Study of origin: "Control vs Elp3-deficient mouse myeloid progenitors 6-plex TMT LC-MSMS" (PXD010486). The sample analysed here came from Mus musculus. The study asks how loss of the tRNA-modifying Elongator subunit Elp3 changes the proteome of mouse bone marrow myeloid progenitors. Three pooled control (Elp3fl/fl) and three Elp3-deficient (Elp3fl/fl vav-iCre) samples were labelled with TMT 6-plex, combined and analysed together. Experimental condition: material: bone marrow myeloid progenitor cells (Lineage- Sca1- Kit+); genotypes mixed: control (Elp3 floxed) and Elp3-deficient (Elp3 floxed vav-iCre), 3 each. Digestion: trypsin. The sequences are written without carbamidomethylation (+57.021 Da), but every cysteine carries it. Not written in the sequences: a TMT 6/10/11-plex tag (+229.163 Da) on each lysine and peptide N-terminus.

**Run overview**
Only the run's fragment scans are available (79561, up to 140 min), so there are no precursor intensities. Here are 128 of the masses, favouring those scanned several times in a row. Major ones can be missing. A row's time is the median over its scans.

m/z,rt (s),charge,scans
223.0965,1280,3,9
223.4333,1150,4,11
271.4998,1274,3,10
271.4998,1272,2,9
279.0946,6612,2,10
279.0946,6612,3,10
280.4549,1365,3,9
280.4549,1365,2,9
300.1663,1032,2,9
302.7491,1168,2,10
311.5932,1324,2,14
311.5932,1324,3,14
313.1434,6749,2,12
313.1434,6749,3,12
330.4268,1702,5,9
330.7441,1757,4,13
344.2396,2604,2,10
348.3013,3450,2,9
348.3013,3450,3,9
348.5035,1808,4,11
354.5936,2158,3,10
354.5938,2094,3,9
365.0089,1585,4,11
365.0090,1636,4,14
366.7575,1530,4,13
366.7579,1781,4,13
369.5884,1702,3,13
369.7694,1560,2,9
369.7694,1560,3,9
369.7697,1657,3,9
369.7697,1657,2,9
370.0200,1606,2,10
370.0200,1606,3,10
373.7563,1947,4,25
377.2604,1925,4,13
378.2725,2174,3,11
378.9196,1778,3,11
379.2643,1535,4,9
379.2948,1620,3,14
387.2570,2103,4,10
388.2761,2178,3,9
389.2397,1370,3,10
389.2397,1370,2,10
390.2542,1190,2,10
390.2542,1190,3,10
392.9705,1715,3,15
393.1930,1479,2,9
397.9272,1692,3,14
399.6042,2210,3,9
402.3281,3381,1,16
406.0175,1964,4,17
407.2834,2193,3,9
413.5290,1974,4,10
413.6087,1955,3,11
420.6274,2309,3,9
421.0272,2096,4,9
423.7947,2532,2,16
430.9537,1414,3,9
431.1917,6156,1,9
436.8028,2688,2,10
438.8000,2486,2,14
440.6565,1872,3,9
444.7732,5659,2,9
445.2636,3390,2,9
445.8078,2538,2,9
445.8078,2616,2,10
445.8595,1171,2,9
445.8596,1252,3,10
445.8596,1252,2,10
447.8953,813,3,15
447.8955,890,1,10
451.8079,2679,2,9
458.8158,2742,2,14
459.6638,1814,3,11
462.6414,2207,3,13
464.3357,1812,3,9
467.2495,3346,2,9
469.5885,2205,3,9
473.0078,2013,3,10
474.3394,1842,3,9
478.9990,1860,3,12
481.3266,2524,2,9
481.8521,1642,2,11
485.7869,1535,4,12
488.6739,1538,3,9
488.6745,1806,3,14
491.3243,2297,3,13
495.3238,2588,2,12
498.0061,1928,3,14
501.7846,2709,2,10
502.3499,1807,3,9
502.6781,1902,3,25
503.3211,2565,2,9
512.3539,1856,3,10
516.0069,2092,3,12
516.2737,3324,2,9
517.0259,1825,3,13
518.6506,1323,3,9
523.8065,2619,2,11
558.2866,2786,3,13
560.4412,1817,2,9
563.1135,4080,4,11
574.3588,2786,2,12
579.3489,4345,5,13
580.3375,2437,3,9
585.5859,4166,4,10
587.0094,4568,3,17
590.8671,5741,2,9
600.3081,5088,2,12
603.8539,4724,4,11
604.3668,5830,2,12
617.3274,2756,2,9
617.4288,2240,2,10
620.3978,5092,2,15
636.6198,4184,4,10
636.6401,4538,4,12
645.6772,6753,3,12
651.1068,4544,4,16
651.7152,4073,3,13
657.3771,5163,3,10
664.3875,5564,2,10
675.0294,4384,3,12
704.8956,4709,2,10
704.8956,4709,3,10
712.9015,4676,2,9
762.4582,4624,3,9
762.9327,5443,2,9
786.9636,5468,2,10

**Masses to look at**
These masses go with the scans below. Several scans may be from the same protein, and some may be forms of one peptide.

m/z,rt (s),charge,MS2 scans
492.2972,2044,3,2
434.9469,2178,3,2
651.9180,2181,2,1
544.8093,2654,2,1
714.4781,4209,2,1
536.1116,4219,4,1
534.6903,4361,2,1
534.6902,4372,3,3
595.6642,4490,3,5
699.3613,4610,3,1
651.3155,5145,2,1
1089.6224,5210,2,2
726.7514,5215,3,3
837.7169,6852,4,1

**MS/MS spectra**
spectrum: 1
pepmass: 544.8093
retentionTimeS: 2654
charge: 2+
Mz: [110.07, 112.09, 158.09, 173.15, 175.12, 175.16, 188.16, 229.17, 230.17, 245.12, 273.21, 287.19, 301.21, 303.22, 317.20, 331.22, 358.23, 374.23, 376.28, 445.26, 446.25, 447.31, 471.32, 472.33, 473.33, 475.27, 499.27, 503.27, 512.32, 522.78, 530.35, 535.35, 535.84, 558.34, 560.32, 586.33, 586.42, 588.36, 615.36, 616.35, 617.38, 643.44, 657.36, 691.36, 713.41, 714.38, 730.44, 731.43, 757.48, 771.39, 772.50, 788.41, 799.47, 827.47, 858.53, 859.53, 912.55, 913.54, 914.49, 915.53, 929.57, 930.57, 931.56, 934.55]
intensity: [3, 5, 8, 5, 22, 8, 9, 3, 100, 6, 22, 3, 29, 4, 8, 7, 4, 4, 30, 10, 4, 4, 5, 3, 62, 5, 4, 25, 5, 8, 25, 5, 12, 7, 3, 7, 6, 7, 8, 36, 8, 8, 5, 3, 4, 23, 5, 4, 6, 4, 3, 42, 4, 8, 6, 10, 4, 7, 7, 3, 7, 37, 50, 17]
Proposed peptides:
- APMGAGISR [confident, 99%]
Protein: Phosphopentomutase (Pgm2, Q7TSV4)
Interpreted peaks: 230.17 cleaved tag, 788.41 y8, 301.21 b1, 714.38 b6, 273.21 a1, 175.12 y1, 827.47 b7, 158.09 y1-NH3, 586.33 b4, 914.49 b8, 245.12 y2-NH3, 657.36 b5, 112.09 imm. R-NH3, 799.47 a7, 771.39 y8-NH3, 560.32 y6, 691.36 y7

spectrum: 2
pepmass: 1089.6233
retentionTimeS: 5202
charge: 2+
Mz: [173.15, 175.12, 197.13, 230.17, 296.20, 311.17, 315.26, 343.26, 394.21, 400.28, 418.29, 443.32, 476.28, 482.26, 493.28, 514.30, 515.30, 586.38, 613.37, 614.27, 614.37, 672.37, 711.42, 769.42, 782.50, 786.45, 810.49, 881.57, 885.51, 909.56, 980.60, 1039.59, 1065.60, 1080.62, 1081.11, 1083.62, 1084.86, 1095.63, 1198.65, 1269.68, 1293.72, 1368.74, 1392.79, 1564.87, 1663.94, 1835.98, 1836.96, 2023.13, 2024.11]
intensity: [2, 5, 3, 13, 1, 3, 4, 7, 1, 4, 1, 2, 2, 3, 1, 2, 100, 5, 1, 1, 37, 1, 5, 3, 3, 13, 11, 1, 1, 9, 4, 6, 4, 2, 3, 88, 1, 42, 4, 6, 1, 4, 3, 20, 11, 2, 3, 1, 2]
Proposed peptides:
- LGDVPVVADPTVPNVTVTR [confident, 99%]
Protein: Rho GDP-dissociation inhibitor 2 (Arhgdib, Q61599)
Interpreted peaks: 515.30 b3, 1083.62 y10, 1095.63 b9, 614.37 b4, 1564.87 y15, 786.45 y7, 230.17 cleaved tag, 810.49 b6, 1663.94 y16, 909.56 b7, 343.26 b1, 1269.68 y12, 586.38 a4, 711.42 b5, 175.12 y1, 1368.74 y13, 980.60 b8, 315.26 a1, 1198.65 y11, 1065.60 y10-H2O, 400.28 b2, 1081.11 p-NH3²⁺, 782.50 a6, 482.26 int. PVVAD, 311.17 int. VPN, 1392.79 b12, 197.13 int. VP, 769.42 y7-NH3, 1835.98 y18, 1080.62 p-H2O²⁺, 476.28 y4, 1293.72 b11, 885.51 y8, 672.37 y6-NH3, 881.57 a7, 296.20 int. VPV

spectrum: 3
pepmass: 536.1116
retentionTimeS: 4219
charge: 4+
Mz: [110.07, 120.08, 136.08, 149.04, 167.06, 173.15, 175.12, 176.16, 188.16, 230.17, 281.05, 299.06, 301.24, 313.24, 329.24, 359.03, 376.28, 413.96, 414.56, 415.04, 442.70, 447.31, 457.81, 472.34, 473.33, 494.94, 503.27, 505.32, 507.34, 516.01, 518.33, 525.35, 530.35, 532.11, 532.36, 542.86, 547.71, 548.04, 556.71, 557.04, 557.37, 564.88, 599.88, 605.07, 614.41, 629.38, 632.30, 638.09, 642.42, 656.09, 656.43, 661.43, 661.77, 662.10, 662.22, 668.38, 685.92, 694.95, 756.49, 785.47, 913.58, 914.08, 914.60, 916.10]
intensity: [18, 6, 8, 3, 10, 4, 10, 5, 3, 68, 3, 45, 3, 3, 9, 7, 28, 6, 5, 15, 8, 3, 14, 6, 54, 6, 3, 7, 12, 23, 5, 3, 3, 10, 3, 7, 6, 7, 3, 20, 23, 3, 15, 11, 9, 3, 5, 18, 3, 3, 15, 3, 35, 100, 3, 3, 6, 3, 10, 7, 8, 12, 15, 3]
Proposed peptides:
- VVKEVANLKPK [confident, 99%]
Protein: Transcription elongation factor SPT5 (Supt5h, O55201)
Interpreted peaks: 230.17 cleaved tag, 473.33 y2, 376.28 y1, 557.37 b9³⁺ iso1, 557.04 b9³⁺, 599.88 b7²⁺, 656.43 b8²⁺, 457.81 b4²⁺, 507.34 b5²⁺, 605.07 y10³⁺, 614.41 y7²⁺, 329.24 b1, 542.86 b6²⁺, 472.34 y4²⁺, 301.24 a1, 564.88 y6²⁺

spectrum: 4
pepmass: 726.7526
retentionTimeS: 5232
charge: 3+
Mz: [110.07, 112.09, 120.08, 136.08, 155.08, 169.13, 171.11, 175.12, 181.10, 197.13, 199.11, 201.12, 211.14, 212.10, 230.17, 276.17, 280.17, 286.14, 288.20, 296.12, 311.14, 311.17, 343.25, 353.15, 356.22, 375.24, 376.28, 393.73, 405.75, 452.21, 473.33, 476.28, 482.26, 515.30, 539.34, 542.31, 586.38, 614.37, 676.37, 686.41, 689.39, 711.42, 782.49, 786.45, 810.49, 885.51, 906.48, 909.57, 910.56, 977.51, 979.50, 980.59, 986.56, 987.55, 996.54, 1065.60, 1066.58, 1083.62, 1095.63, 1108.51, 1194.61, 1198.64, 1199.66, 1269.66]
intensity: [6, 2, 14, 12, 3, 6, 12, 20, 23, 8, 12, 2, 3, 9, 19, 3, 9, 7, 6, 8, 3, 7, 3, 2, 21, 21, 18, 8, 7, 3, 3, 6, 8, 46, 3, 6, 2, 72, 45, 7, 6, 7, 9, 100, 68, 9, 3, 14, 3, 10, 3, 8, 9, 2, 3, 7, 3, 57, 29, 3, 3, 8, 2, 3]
Same neutral mass as scan 2, at another charge. Recurring here: that scan's b8, b9, y1, y4, y7, y8, y10 and y11.
Proposed peptides:
- LGDVPVVADPTVPNVTVTR [confident, 99%]
Protein: Rho GDP-dissociation inhibitor 2 (Arhgdib, Q61599)
Interpreted peaks: 786.45 y7, 614.37 b4, 810.49 b6, 1083.62 y10, 515.30 b3, 676.37 y13-NH3²⁺, 1095.63 b9, 181.10 int. PT-H2O, 375.24 y3, 175.12 y1, 230.17 cleaved tag, 171.11 int. VA, 199.11 int. PT, 212.10 int. PN, 885.51 y8, 986.56 y9, 782.49 a6, 197.13 int. VP, 482.26 int. PVVAD, 980.59 b8, 393.73 y7²⁺, 1198.64 y11, 711.42 b5, 311.17 int. VPN, 286.14 int. VAD, 1065.60 y10-H2O, 476.28 y4, 169.13 int. VP-CO, 542.31 y10²⁺, 689.39 y6, 276.17 y2, 343.25 b1, 1066.58 y10-NH3, 586.38 a4, 112.09 imm. R-NH3, 201.12 int. TV

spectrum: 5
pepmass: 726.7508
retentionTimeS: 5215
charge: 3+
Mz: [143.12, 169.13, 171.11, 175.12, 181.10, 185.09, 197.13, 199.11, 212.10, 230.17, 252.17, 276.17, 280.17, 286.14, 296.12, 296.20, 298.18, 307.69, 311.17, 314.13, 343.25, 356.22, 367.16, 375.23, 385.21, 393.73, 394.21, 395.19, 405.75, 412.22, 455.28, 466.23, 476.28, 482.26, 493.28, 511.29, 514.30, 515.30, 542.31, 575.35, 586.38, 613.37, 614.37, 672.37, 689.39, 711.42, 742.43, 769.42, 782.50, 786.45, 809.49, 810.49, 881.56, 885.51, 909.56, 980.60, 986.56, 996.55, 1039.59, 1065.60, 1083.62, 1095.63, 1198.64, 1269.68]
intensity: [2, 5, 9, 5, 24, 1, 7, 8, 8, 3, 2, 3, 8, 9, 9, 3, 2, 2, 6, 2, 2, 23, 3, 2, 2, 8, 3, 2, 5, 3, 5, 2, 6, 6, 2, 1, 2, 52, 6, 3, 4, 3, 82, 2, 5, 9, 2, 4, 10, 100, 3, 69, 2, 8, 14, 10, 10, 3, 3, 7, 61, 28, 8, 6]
Same neutral mass as scan 2, at another charge and at about the same time. The peaks in common include that scan's b9, y1, y4, y7, y8, y10, y11 and y12.
Proposed peptides:
- LGDVPVVADPTVPNVTVTR [confident, 99%]
Protein: Rho GDP-dissociation inhibitor 2 (Arhgdib, Q61599)
Interpreted peaks: 786.45 y7, 614.37 b4, 810.49 b6, 1083.62 y10, 515.30 b3, 1095.63 b9, 181.10 int. PT-H2O, 909.56 b7, 782.50 a6, 986.56 y9, 980.60 b8, 171.11 int. VA, 711.42 b5, 296.12 int. DPT-H2O, 286.14 int. VAD, 885.51 y8, 1198.64 y11, 199.11 int. PT, 393.73 y7²⁺, 280.17 int. PTV-H2O, 212.10 int. PN, 1065.60 y10-H2O, 197.13 int. VP, 311.17 int. VPN, 476.28 y4, 482.26 int. PVVAD, 542.31 y10²⁺, 1269.68 y12, 175.12 y1, 169.13 int. VP-CO, 689.39 y6, 769.42 y7-NH3, 586.38 a4, 575.35 y5, 230.17 cleaved tag, 412.22 int. TVPN, 296.20 int. VPV, 276.17 y2, 343.25 b1, 298.18 int. PTV, 375.23 y3, 314.13 int. DPT, 881.56 a7, 672.37 y6-NH3, 143.12 int. VA-CO, 385.21 y7-NH3²⁺, 511.29 int. PNVTV

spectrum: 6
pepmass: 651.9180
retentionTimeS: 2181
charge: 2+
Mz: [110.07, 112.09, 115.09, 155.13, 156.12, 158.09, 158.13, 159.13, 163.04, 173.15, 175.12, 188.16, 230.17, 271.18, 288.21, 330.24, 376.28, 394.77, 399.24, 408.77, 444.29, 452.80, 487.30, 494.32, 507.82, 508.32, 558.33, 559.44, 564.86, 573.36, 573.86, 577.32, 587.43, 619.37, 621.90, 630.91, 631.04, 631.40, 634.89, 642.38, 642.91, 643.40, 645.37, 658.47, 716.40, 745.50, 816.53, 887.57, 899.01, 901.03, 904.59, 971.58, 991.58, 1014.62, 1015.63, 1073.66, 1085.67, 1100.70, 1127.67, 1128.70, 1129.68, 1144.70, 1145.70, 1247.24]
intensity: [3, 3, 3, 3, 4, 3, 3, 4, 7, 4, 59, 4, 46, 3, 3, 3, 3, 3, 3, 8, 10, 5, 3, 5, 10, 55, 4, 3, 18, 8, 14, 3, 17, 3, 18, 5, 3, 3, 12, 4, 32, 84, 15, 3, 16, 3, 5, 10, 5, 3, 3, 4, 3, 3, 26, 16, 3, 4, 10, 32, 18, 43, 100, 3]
Proposed peptides:
- KASAAQLR [confident, 99%]
Protein: NEDD8-conjugating enzyme Ubc12 (Ube2m, P61082)
Interpreted peaks: 643.40 p-NH3²⁺, 175.12 y1, 508.32 b6²⁺, 230.17 cleaved tag, 642.91 p-H2O²⁺, 1015.63 b6, 564.86 b7²⁺, 587.43 b1, 716.40 y7, 645.37 y6, 887.57 b5, 444.29 b5²⁺, 408.77 b4²⁺, 816.53 b4, 558.33 y5, 559.44 a1, 271.18 y2-NH3, 288.21 y2, 487.30 y4, 658.47 b2, 745.50 b3, 112.09 imm. R-NH3, 158.09 y1-NH3, 399.24 y3-NH3

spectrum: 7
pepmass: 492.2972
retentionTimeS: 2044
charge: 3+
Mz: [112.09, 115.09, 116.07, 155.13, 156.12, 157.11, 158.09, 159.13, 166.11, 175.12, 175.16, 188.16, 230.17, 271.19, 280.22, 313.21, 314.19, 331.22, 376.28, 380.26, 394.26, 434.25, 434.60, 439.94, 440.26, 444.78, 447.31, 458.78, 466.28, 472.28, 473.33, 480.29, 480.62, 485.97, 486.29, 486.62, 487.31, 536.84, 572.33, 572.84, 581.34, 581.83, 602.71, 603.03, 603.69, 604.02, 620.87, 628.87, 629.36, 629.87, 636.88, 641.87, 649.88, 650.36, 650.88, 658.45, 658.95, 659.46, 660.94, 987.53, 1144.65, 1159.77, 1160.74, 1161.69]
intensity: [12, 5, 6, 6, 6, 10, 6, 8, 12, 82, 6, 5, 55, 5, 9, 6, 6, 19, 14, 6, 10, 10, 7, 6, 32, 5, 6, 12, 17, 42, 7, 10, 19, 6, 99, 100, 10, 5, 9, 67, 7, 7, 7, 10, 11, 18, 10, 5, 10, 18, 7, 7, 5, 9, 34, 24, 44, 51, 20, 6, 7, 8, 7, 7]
Proposed peptides:
- KAEELDRR [confident, 99%]
Protein: Secretory carrier-associated membrane protein 3 (Scamp3, O35609)
Interpreted peaks: 486.62 p-NH3³⁺, 486.29 p-H2O³⁺, 175.12 y1, 572.84 b6²⁺, 230.17 cleaved tag, 331.22 y2, 112.09 imm. R-NH3, 166.11 y2²⁺, 458.78 b4²⁺, 394.26 b3²⁺, 157.11 y1-H2O, 314.19 y2-NH3, 313.21 y2-H2O, 158.09 y1-NH3

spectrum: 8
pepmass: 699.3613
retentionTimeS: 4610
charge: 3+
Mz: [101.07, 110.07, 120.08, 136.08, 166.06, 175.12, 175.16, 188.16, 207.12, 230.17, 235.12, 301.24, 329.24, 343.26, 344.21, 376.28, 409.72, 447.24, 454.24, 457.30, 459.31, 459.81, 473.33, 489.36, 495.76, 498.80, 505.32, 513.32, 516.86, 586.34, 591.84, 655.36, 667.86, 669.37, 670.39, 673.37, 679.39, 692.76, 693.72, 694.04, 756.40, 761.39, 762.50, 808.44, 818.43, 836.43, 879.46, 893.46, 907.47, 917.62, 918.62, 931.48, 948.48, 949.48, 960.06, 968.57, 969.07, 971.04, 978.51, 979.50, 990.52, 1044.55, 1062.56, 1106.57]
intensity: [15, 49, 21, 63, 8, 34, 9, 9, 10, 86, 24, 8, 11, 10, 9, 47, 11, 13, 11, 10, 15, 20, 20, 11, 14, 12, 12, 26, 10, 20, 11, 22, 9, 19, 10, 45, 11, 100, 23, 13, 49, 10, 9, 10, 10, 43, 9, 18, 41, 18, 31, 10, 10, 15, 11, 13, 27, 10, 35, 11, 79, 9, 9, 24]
Proposed peptides:
- NLESYAAQPHSFVFTR [confident, 99%]
Protein: Suppressor of SWI4 1 homolog (Ppan, Q91YU8)
Interpreted peaks: 230.17 cleaved tag, 990.52 y8, 136.08 imm. Y, 110.07 imm. H, 756.40 y6, 673.37 b4, 836.43 b5, 907.47 b6, 978.51 b7, 175.12 y1, 1106.57 b8, 235.12 int. PH, 655.36 b4-H2O, 120.08 imm. F, 586.34 b3, 669.37 y5, 893.46 y7, 101.07 imm. Q, 495.76 y8²⁺, 447.24 y7²⁺, 818.43 b5-H2O, 207.12 int. PH-CO, 457.30 b2, 808.44 a5, 344.21 b1

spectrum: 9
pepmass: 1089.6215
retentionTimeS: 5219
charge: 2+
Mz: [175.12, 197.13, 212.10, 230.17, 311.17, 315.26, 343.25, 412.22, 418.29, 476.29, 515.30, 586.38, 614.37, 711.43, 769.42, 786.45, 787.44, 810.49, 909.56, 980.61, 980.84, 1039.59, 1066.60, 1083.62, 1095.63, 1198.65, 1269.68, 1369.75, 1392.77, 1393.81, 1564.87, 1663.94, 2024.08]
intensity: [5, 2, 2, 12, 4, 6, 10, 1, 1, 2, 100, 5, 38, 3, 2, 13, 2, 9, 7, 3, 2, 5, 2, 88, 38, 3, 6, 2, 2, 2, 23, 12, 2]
Same neutral mass as scan 5, at another charge and at about the same time. Shared peaks include scan 5's b8, b9, y1, y4, y7, y10, y11 and y12.
Proposed peptides:
- LGDVPVVADPTVPNVTVTR [confident, 99%]
Protein: Rho GDP-dissociation inhibitor 2 (Arhgdib, Q61599)
Interpreted peaks: 515.30 b3, 1083.62 y10, 614.37 b4, 1095.63 b9, 1564.87 y15, 786.45 y7, 1663.94 y16, 230.17 cleaved tag, 343.25 b1, 810.49 b6, 909.56 b7, 315.26 a1, 1269.68 y12, 586.38 a4, 175.12 y1, 311.17 int. VPN, 711.43 b5, 1198.65 y11, 980.61 b8, 476.29 y4, 1066.60 y10-NH3, 197.13 int. VP, 769.42 y7-NH3, 212.10 int. PN, 412.22 int. TVPN

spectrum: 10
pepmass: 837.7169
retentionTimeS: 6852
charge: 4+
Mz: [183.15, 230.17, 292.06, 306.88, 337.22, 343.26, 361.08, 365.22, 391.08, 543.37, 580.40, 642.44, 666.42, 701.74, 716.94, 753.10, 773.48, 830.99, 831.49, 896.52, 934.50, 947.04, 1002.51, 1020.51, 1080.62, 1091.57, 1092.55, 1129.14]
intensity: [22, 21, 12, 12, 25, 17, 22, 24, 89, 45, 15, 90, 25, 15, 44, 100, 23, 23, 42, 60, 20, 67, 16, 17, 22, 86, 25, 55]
Proposed peptides:
- LSLVCDSAP[Oxidation]GPITMDLTGDLEALKK [likely, 70%]
- LSLVCDSAPGPITM[Oxidation]DLTGDLEALKK [unlikely, 25%]
Localization is not certain.
Protein: Rho GDP-dissociation inhibitor 2 (Arhgdib, Q61599)
Interpreted peaks (best match): 642.44 b4, 947.04 y13²⁺, 896.52 y12²⁺, 543.37 b3, 716.94 y9²⁺, 831.49 y11²⁺ iso1, 666.42 y8²⁺, 773.48 y10²⁺, 830.99 y11²⁺, 1080.62 y16²⁺, 230.17 cleaved tag, 343.26 b1, 580.40 y6²⁺, 701.74 y15³⁺

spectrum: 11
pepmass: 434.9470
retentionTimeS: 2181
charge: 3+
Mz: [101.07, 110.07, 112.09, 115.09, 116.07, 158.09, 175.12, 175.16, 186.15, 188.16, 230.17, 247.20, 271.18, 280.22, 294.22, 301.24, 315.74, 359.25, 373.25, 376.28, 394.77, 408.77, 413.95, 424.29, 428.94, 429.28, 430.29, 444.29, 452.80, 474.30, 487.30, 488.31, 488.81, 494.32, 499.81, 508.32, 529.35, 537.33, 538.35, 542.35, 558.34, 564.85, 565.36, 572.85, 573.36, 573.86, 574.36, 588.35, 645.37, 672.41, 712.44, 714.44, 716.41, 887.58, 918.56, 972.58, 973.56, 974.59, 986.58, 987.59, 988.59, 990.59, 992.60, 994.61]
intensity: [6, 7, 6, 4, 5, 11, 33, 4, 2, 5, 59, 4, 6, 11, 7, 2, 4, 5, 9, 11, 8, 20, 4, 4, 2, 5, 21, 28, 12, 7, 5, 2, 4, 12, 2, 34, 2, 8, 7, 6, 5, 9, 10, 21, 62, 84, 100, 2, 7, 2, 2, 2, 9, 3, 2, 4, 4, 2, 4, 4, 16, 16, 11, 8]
The same neutral mass as scan 6, at another charge and at about the same time. Recurring here: scan 6's b5, b5²⁺, b6²⁺, y1, y4, y5, y6 and y7.
Proposed peptides:
- KASAAQLR [confident, 99%]
Protein: NEDD8-conjugating enzyme Ubc12 (Ube2m, P61082)
Interpreted peaks: 230.17 cleaved tag, 508.32 b6²⁺, 175.12 y1, 444.29 b5²⁺, 408.77 b4²⁺, 158.09 y1-NH3, 373.25 b3²⁺, 716.41 y7, 294.22 b1²⁺, 645.37 y6, 101.07 imm. Q, 112.09 imm. R-NH3, 271.18 y2-NH3, 487.30 y4, 558.34 y5, 887.58 b5, 428.94 p-H2O³⁺, 499.81 b6-NH3²⁺

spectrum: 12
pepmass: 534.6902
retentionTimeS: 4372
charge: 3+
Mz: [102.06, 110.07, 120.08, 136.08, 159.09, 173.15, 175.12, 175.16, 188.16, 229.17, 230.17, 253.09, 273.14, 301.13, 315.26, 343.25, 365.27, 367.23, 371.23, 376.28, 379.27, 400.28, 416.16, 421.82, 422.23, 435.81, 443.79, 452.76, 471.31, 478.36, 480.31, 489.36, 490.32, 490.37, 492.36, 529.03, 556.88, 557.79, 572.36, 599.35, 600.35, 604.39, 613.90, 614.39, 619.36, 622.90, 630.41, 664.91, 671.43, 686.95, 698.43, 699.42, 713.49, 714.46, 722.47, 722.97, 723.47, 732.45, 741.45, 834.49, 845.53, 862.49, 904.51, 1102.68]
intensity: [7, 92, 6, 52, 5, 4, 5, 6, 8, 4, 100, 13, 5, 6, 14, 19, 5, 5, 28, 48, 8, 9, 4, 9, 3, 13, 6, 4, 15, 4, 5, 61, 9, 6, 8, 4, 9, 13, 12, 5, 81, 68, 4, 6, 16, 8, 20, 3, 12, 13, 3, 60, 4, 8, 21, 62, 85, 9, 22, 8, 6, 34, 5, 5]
Proposed peptides:
- IGKLIENK [confident, 99%]
Protein: Endoplasmic reticulum resident protein 29 (Erp29, P57759)
Interpreted peaks: 230.17 cleaved tag, 376.28 y1, 630.41 y7²⁺, 343.25 b1, 619.36 y3, 315.26 a1, 435.81 b4²⁺, 556.88 b6²⁺, 732.45 y4, 490.32 y2, 400.28 b2, 492.36 b5²⁺, 379.27 b3²⁺, 102.06 imm. E, 845.53 y5, 613.90 b7²⁺

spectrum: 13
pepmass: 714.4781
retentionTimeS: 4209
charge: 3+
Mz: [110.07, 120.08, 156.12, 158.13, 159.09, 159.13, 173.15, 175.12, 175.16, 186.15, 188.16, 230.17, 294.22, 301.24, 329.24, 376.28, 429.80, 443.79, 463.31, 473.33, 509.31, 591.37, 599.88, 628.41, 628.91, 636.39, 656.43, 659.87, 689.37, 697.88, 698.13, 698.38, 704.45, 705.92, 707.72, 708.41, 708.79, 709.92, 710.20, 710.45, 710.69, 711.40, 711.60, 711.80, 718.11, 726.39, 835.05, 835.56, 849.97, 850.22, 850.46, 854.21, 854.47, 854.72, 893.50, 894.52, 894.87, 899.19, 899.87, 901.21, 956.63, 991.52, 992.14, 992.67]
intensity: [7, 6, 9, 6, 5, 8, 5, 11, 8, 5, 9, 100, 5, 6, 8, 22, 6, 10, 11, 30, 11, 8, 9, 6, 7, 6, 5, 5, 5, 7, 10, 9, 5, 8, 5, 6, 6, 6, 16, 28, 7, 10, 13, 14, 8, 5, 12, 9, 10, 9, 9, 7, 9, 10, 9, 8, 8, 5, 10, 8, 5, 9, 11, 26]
The same neutral mass as scan 3, at another charge and at about the same time. Recurring here: that scan's b1, b7²⁺, b8²⁺, y1 and y2.
Proposed peptides:
- VVKEVANLKPK [confident, 99%]
Protein: Transcription elongation factor SPT5 (Supt5h, O55201)
Interpreted peaks: 230.17 cleaved tag, 473.33 y2, 376.28 y1, 835.05 b9²⁺, 599.88 b7²⁺, 591.37 b7-NH3²⁺, 329.24 b1, 301.24 a1, 656.43 b8²⁺

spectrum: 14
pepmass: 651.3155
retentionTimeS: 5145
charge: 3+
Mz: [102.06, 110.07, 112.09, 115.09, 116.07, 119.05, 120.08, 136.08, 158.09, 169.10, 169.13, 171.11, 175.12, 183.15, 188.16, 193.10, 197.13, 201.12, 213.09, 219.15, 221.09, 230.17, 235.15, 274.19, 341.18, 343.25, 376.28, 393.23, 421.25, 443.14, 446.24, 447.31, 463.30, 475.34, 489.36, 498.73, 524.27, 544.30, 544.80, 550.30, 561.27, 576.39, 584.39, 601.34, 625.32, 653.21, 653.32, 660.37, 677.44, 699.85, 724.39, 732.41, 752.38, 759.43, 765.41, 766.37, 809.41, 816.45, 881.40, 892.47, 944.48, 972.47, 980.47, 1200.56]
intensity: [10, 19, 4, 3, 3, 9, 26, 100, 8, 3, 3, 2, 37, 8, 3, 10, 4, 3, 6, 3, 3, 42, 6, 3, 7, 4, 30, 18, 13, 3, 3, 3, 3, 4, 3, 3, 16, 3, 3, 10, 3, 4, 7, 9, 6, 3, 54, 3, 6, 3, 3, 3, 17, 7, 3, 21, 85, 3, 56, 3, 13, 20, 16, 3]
Proposed peptides:
- YMEVGYVDDTEFVR [confident, 99%]
Protein: H-2 class I histocompatibility antigen, K-B alpha chain (H2-K1, P01901)
Interpreted peaks: 136.08 imm. Y, 809.41 b5, 881.40 y7, 653.32 b3, 230.17 cleaved tag, 175.12 y1, 120.08 imm. F, 766.37 y6, 972.47 b6, 393.23 b1, 752.38 b4, 524.27 b2, 980.47 y8, 421.25 y3, 944.48 a6, 102.06 imm. E, 550.30 y4, 193.10 int. GY-CO, 158.09 y1-NH3, 625.32 a3, 112.09 imm. R-NH3, 1200.56 y10, 274.19 y2, 724.39 a4, 221.09 int. GY

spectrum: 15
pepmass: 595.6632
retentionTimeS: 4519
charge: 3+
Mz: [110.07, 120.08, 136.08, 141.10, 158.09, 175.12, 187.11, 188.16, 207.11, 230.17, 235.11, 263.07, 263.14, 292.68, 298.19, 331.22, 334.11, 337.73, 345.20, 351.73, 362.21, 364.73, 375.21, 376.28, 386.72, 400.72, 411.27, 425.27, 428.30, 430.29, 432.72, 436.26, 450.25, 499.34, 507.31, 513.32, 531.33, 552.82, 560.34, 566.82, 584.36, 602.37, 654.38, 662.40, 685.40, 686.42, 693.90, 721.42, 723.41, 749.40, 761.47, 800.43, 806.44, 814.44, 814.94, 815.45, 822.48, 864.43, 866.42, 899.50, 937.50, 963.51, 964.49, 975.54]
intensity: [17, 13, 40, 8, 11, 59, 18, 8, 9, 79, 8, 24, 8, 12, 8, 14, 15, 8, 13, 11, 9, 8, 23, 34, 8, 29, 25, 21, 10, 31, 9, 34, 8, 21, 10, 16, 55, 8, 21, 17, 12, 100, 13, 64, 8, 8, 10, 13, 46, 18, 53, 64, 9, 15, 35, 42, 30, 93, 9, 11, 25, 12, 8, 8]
Proposed peptides: no peptide assigned

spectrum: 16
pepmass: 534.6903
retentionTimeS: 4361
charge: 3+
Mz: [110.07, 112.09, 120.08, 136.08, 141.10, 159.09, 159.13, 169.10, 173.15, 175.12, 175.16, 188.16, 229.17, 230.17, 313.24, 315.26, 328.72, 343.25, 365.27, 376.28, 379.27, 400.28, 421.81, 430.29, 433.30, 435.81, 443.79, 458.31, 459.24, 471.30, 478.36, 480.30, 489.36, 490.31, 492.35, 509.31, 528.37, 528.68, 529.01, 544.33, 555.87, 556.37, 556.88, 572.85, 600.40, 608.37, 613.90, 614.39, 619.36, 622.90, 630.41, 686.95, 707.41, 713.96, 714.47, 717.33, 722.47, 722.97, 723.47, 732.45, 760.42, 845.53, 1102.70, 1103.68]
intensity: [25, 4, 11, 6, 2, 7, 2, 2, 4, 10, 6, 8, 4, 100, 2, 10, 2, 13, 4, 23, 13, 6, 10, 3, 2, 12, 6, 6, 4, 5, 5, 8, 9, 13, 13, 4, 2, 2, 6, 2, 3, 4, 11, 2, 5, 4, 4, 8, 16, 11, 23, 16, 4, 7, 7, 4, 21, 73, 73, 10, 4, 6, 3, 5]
Same precursor as scan 12 and at about the same time. The peaks in common include that scan's b6²⁺, b7²⁺, y1, y2, y3, y4, y5 and y7²⁺.
Proposed peptides:
- IGKLIENK [confident, 99%]
Protein: Endoplasmic reticulum resident protein 29 (Erp29, P57759)
Interpreted peaks: 230.17 cleaved tag, 630.41 y7²⁺, 376.28 y1, 619.36 y3, 343.25 b1, 490.31 y2, 492.35 b5²⁺, 379.27 b3²⁺, 435.81 b4²⁺, 556.88 b6²⁺, 732.45 y4, 315.26 a1, 845.53 y5, 529.01 p-NH3³⁺, 400.28 b2, 613.90 b7²⁺, 528.37 int. GKL, 528.68 p-H2O³⁺

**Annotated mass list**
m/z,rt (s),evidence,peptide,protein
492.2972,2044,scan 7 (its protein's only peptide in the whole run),KAEELDRR,Scamp3 (rests on one peptide)
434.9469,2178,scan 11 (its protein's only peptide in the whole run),KASAAQLR,Ube2m (rests on one peptide)
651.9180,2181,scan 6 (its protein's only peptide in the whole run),KASAAQLR,Ube2m (rests on one peptide)
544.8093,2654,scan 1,APMGAGISR,Pgm2
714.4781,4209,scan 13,VVKEVANLKPK,Supt5h
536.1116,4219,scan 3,VVKEVANLKPK,Supt5h
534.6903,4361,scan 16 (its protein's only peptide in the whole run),IGKLIENK,Erp29 (rests on one peptide)
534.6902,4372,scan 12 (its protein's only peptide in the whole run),IGKLIENK,Erp29 (rests on one peptide)
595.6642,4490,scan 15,unknown,-
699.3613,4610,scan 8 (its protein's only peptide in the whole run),NLESYAAQPHSFVFTR,Ppan (rests on one peptide)
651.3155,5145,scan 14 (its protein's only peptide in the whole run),YMEVGYVDDTEFVR,H2-K1 (rests on one peptide)
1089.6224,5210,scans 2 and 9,LGDVPVVADPTVPNVTVTR,Arhgdib
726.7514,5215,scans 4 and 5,LGDVPVVADPTVPNVTVTR,Arhgdib
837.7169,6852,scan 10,LSLVCDSAP[Oxidation]GPITMDLTGDLEALKK (site uncertain),Arhgdib

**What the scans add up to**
- Scans 2, 4, 5, 9 and 10: 2 peptides of Rho GDP-dissociation inhibitor 2 (Arhgdib, Q61599). These scans cover residues 52-95 of its 200 residues.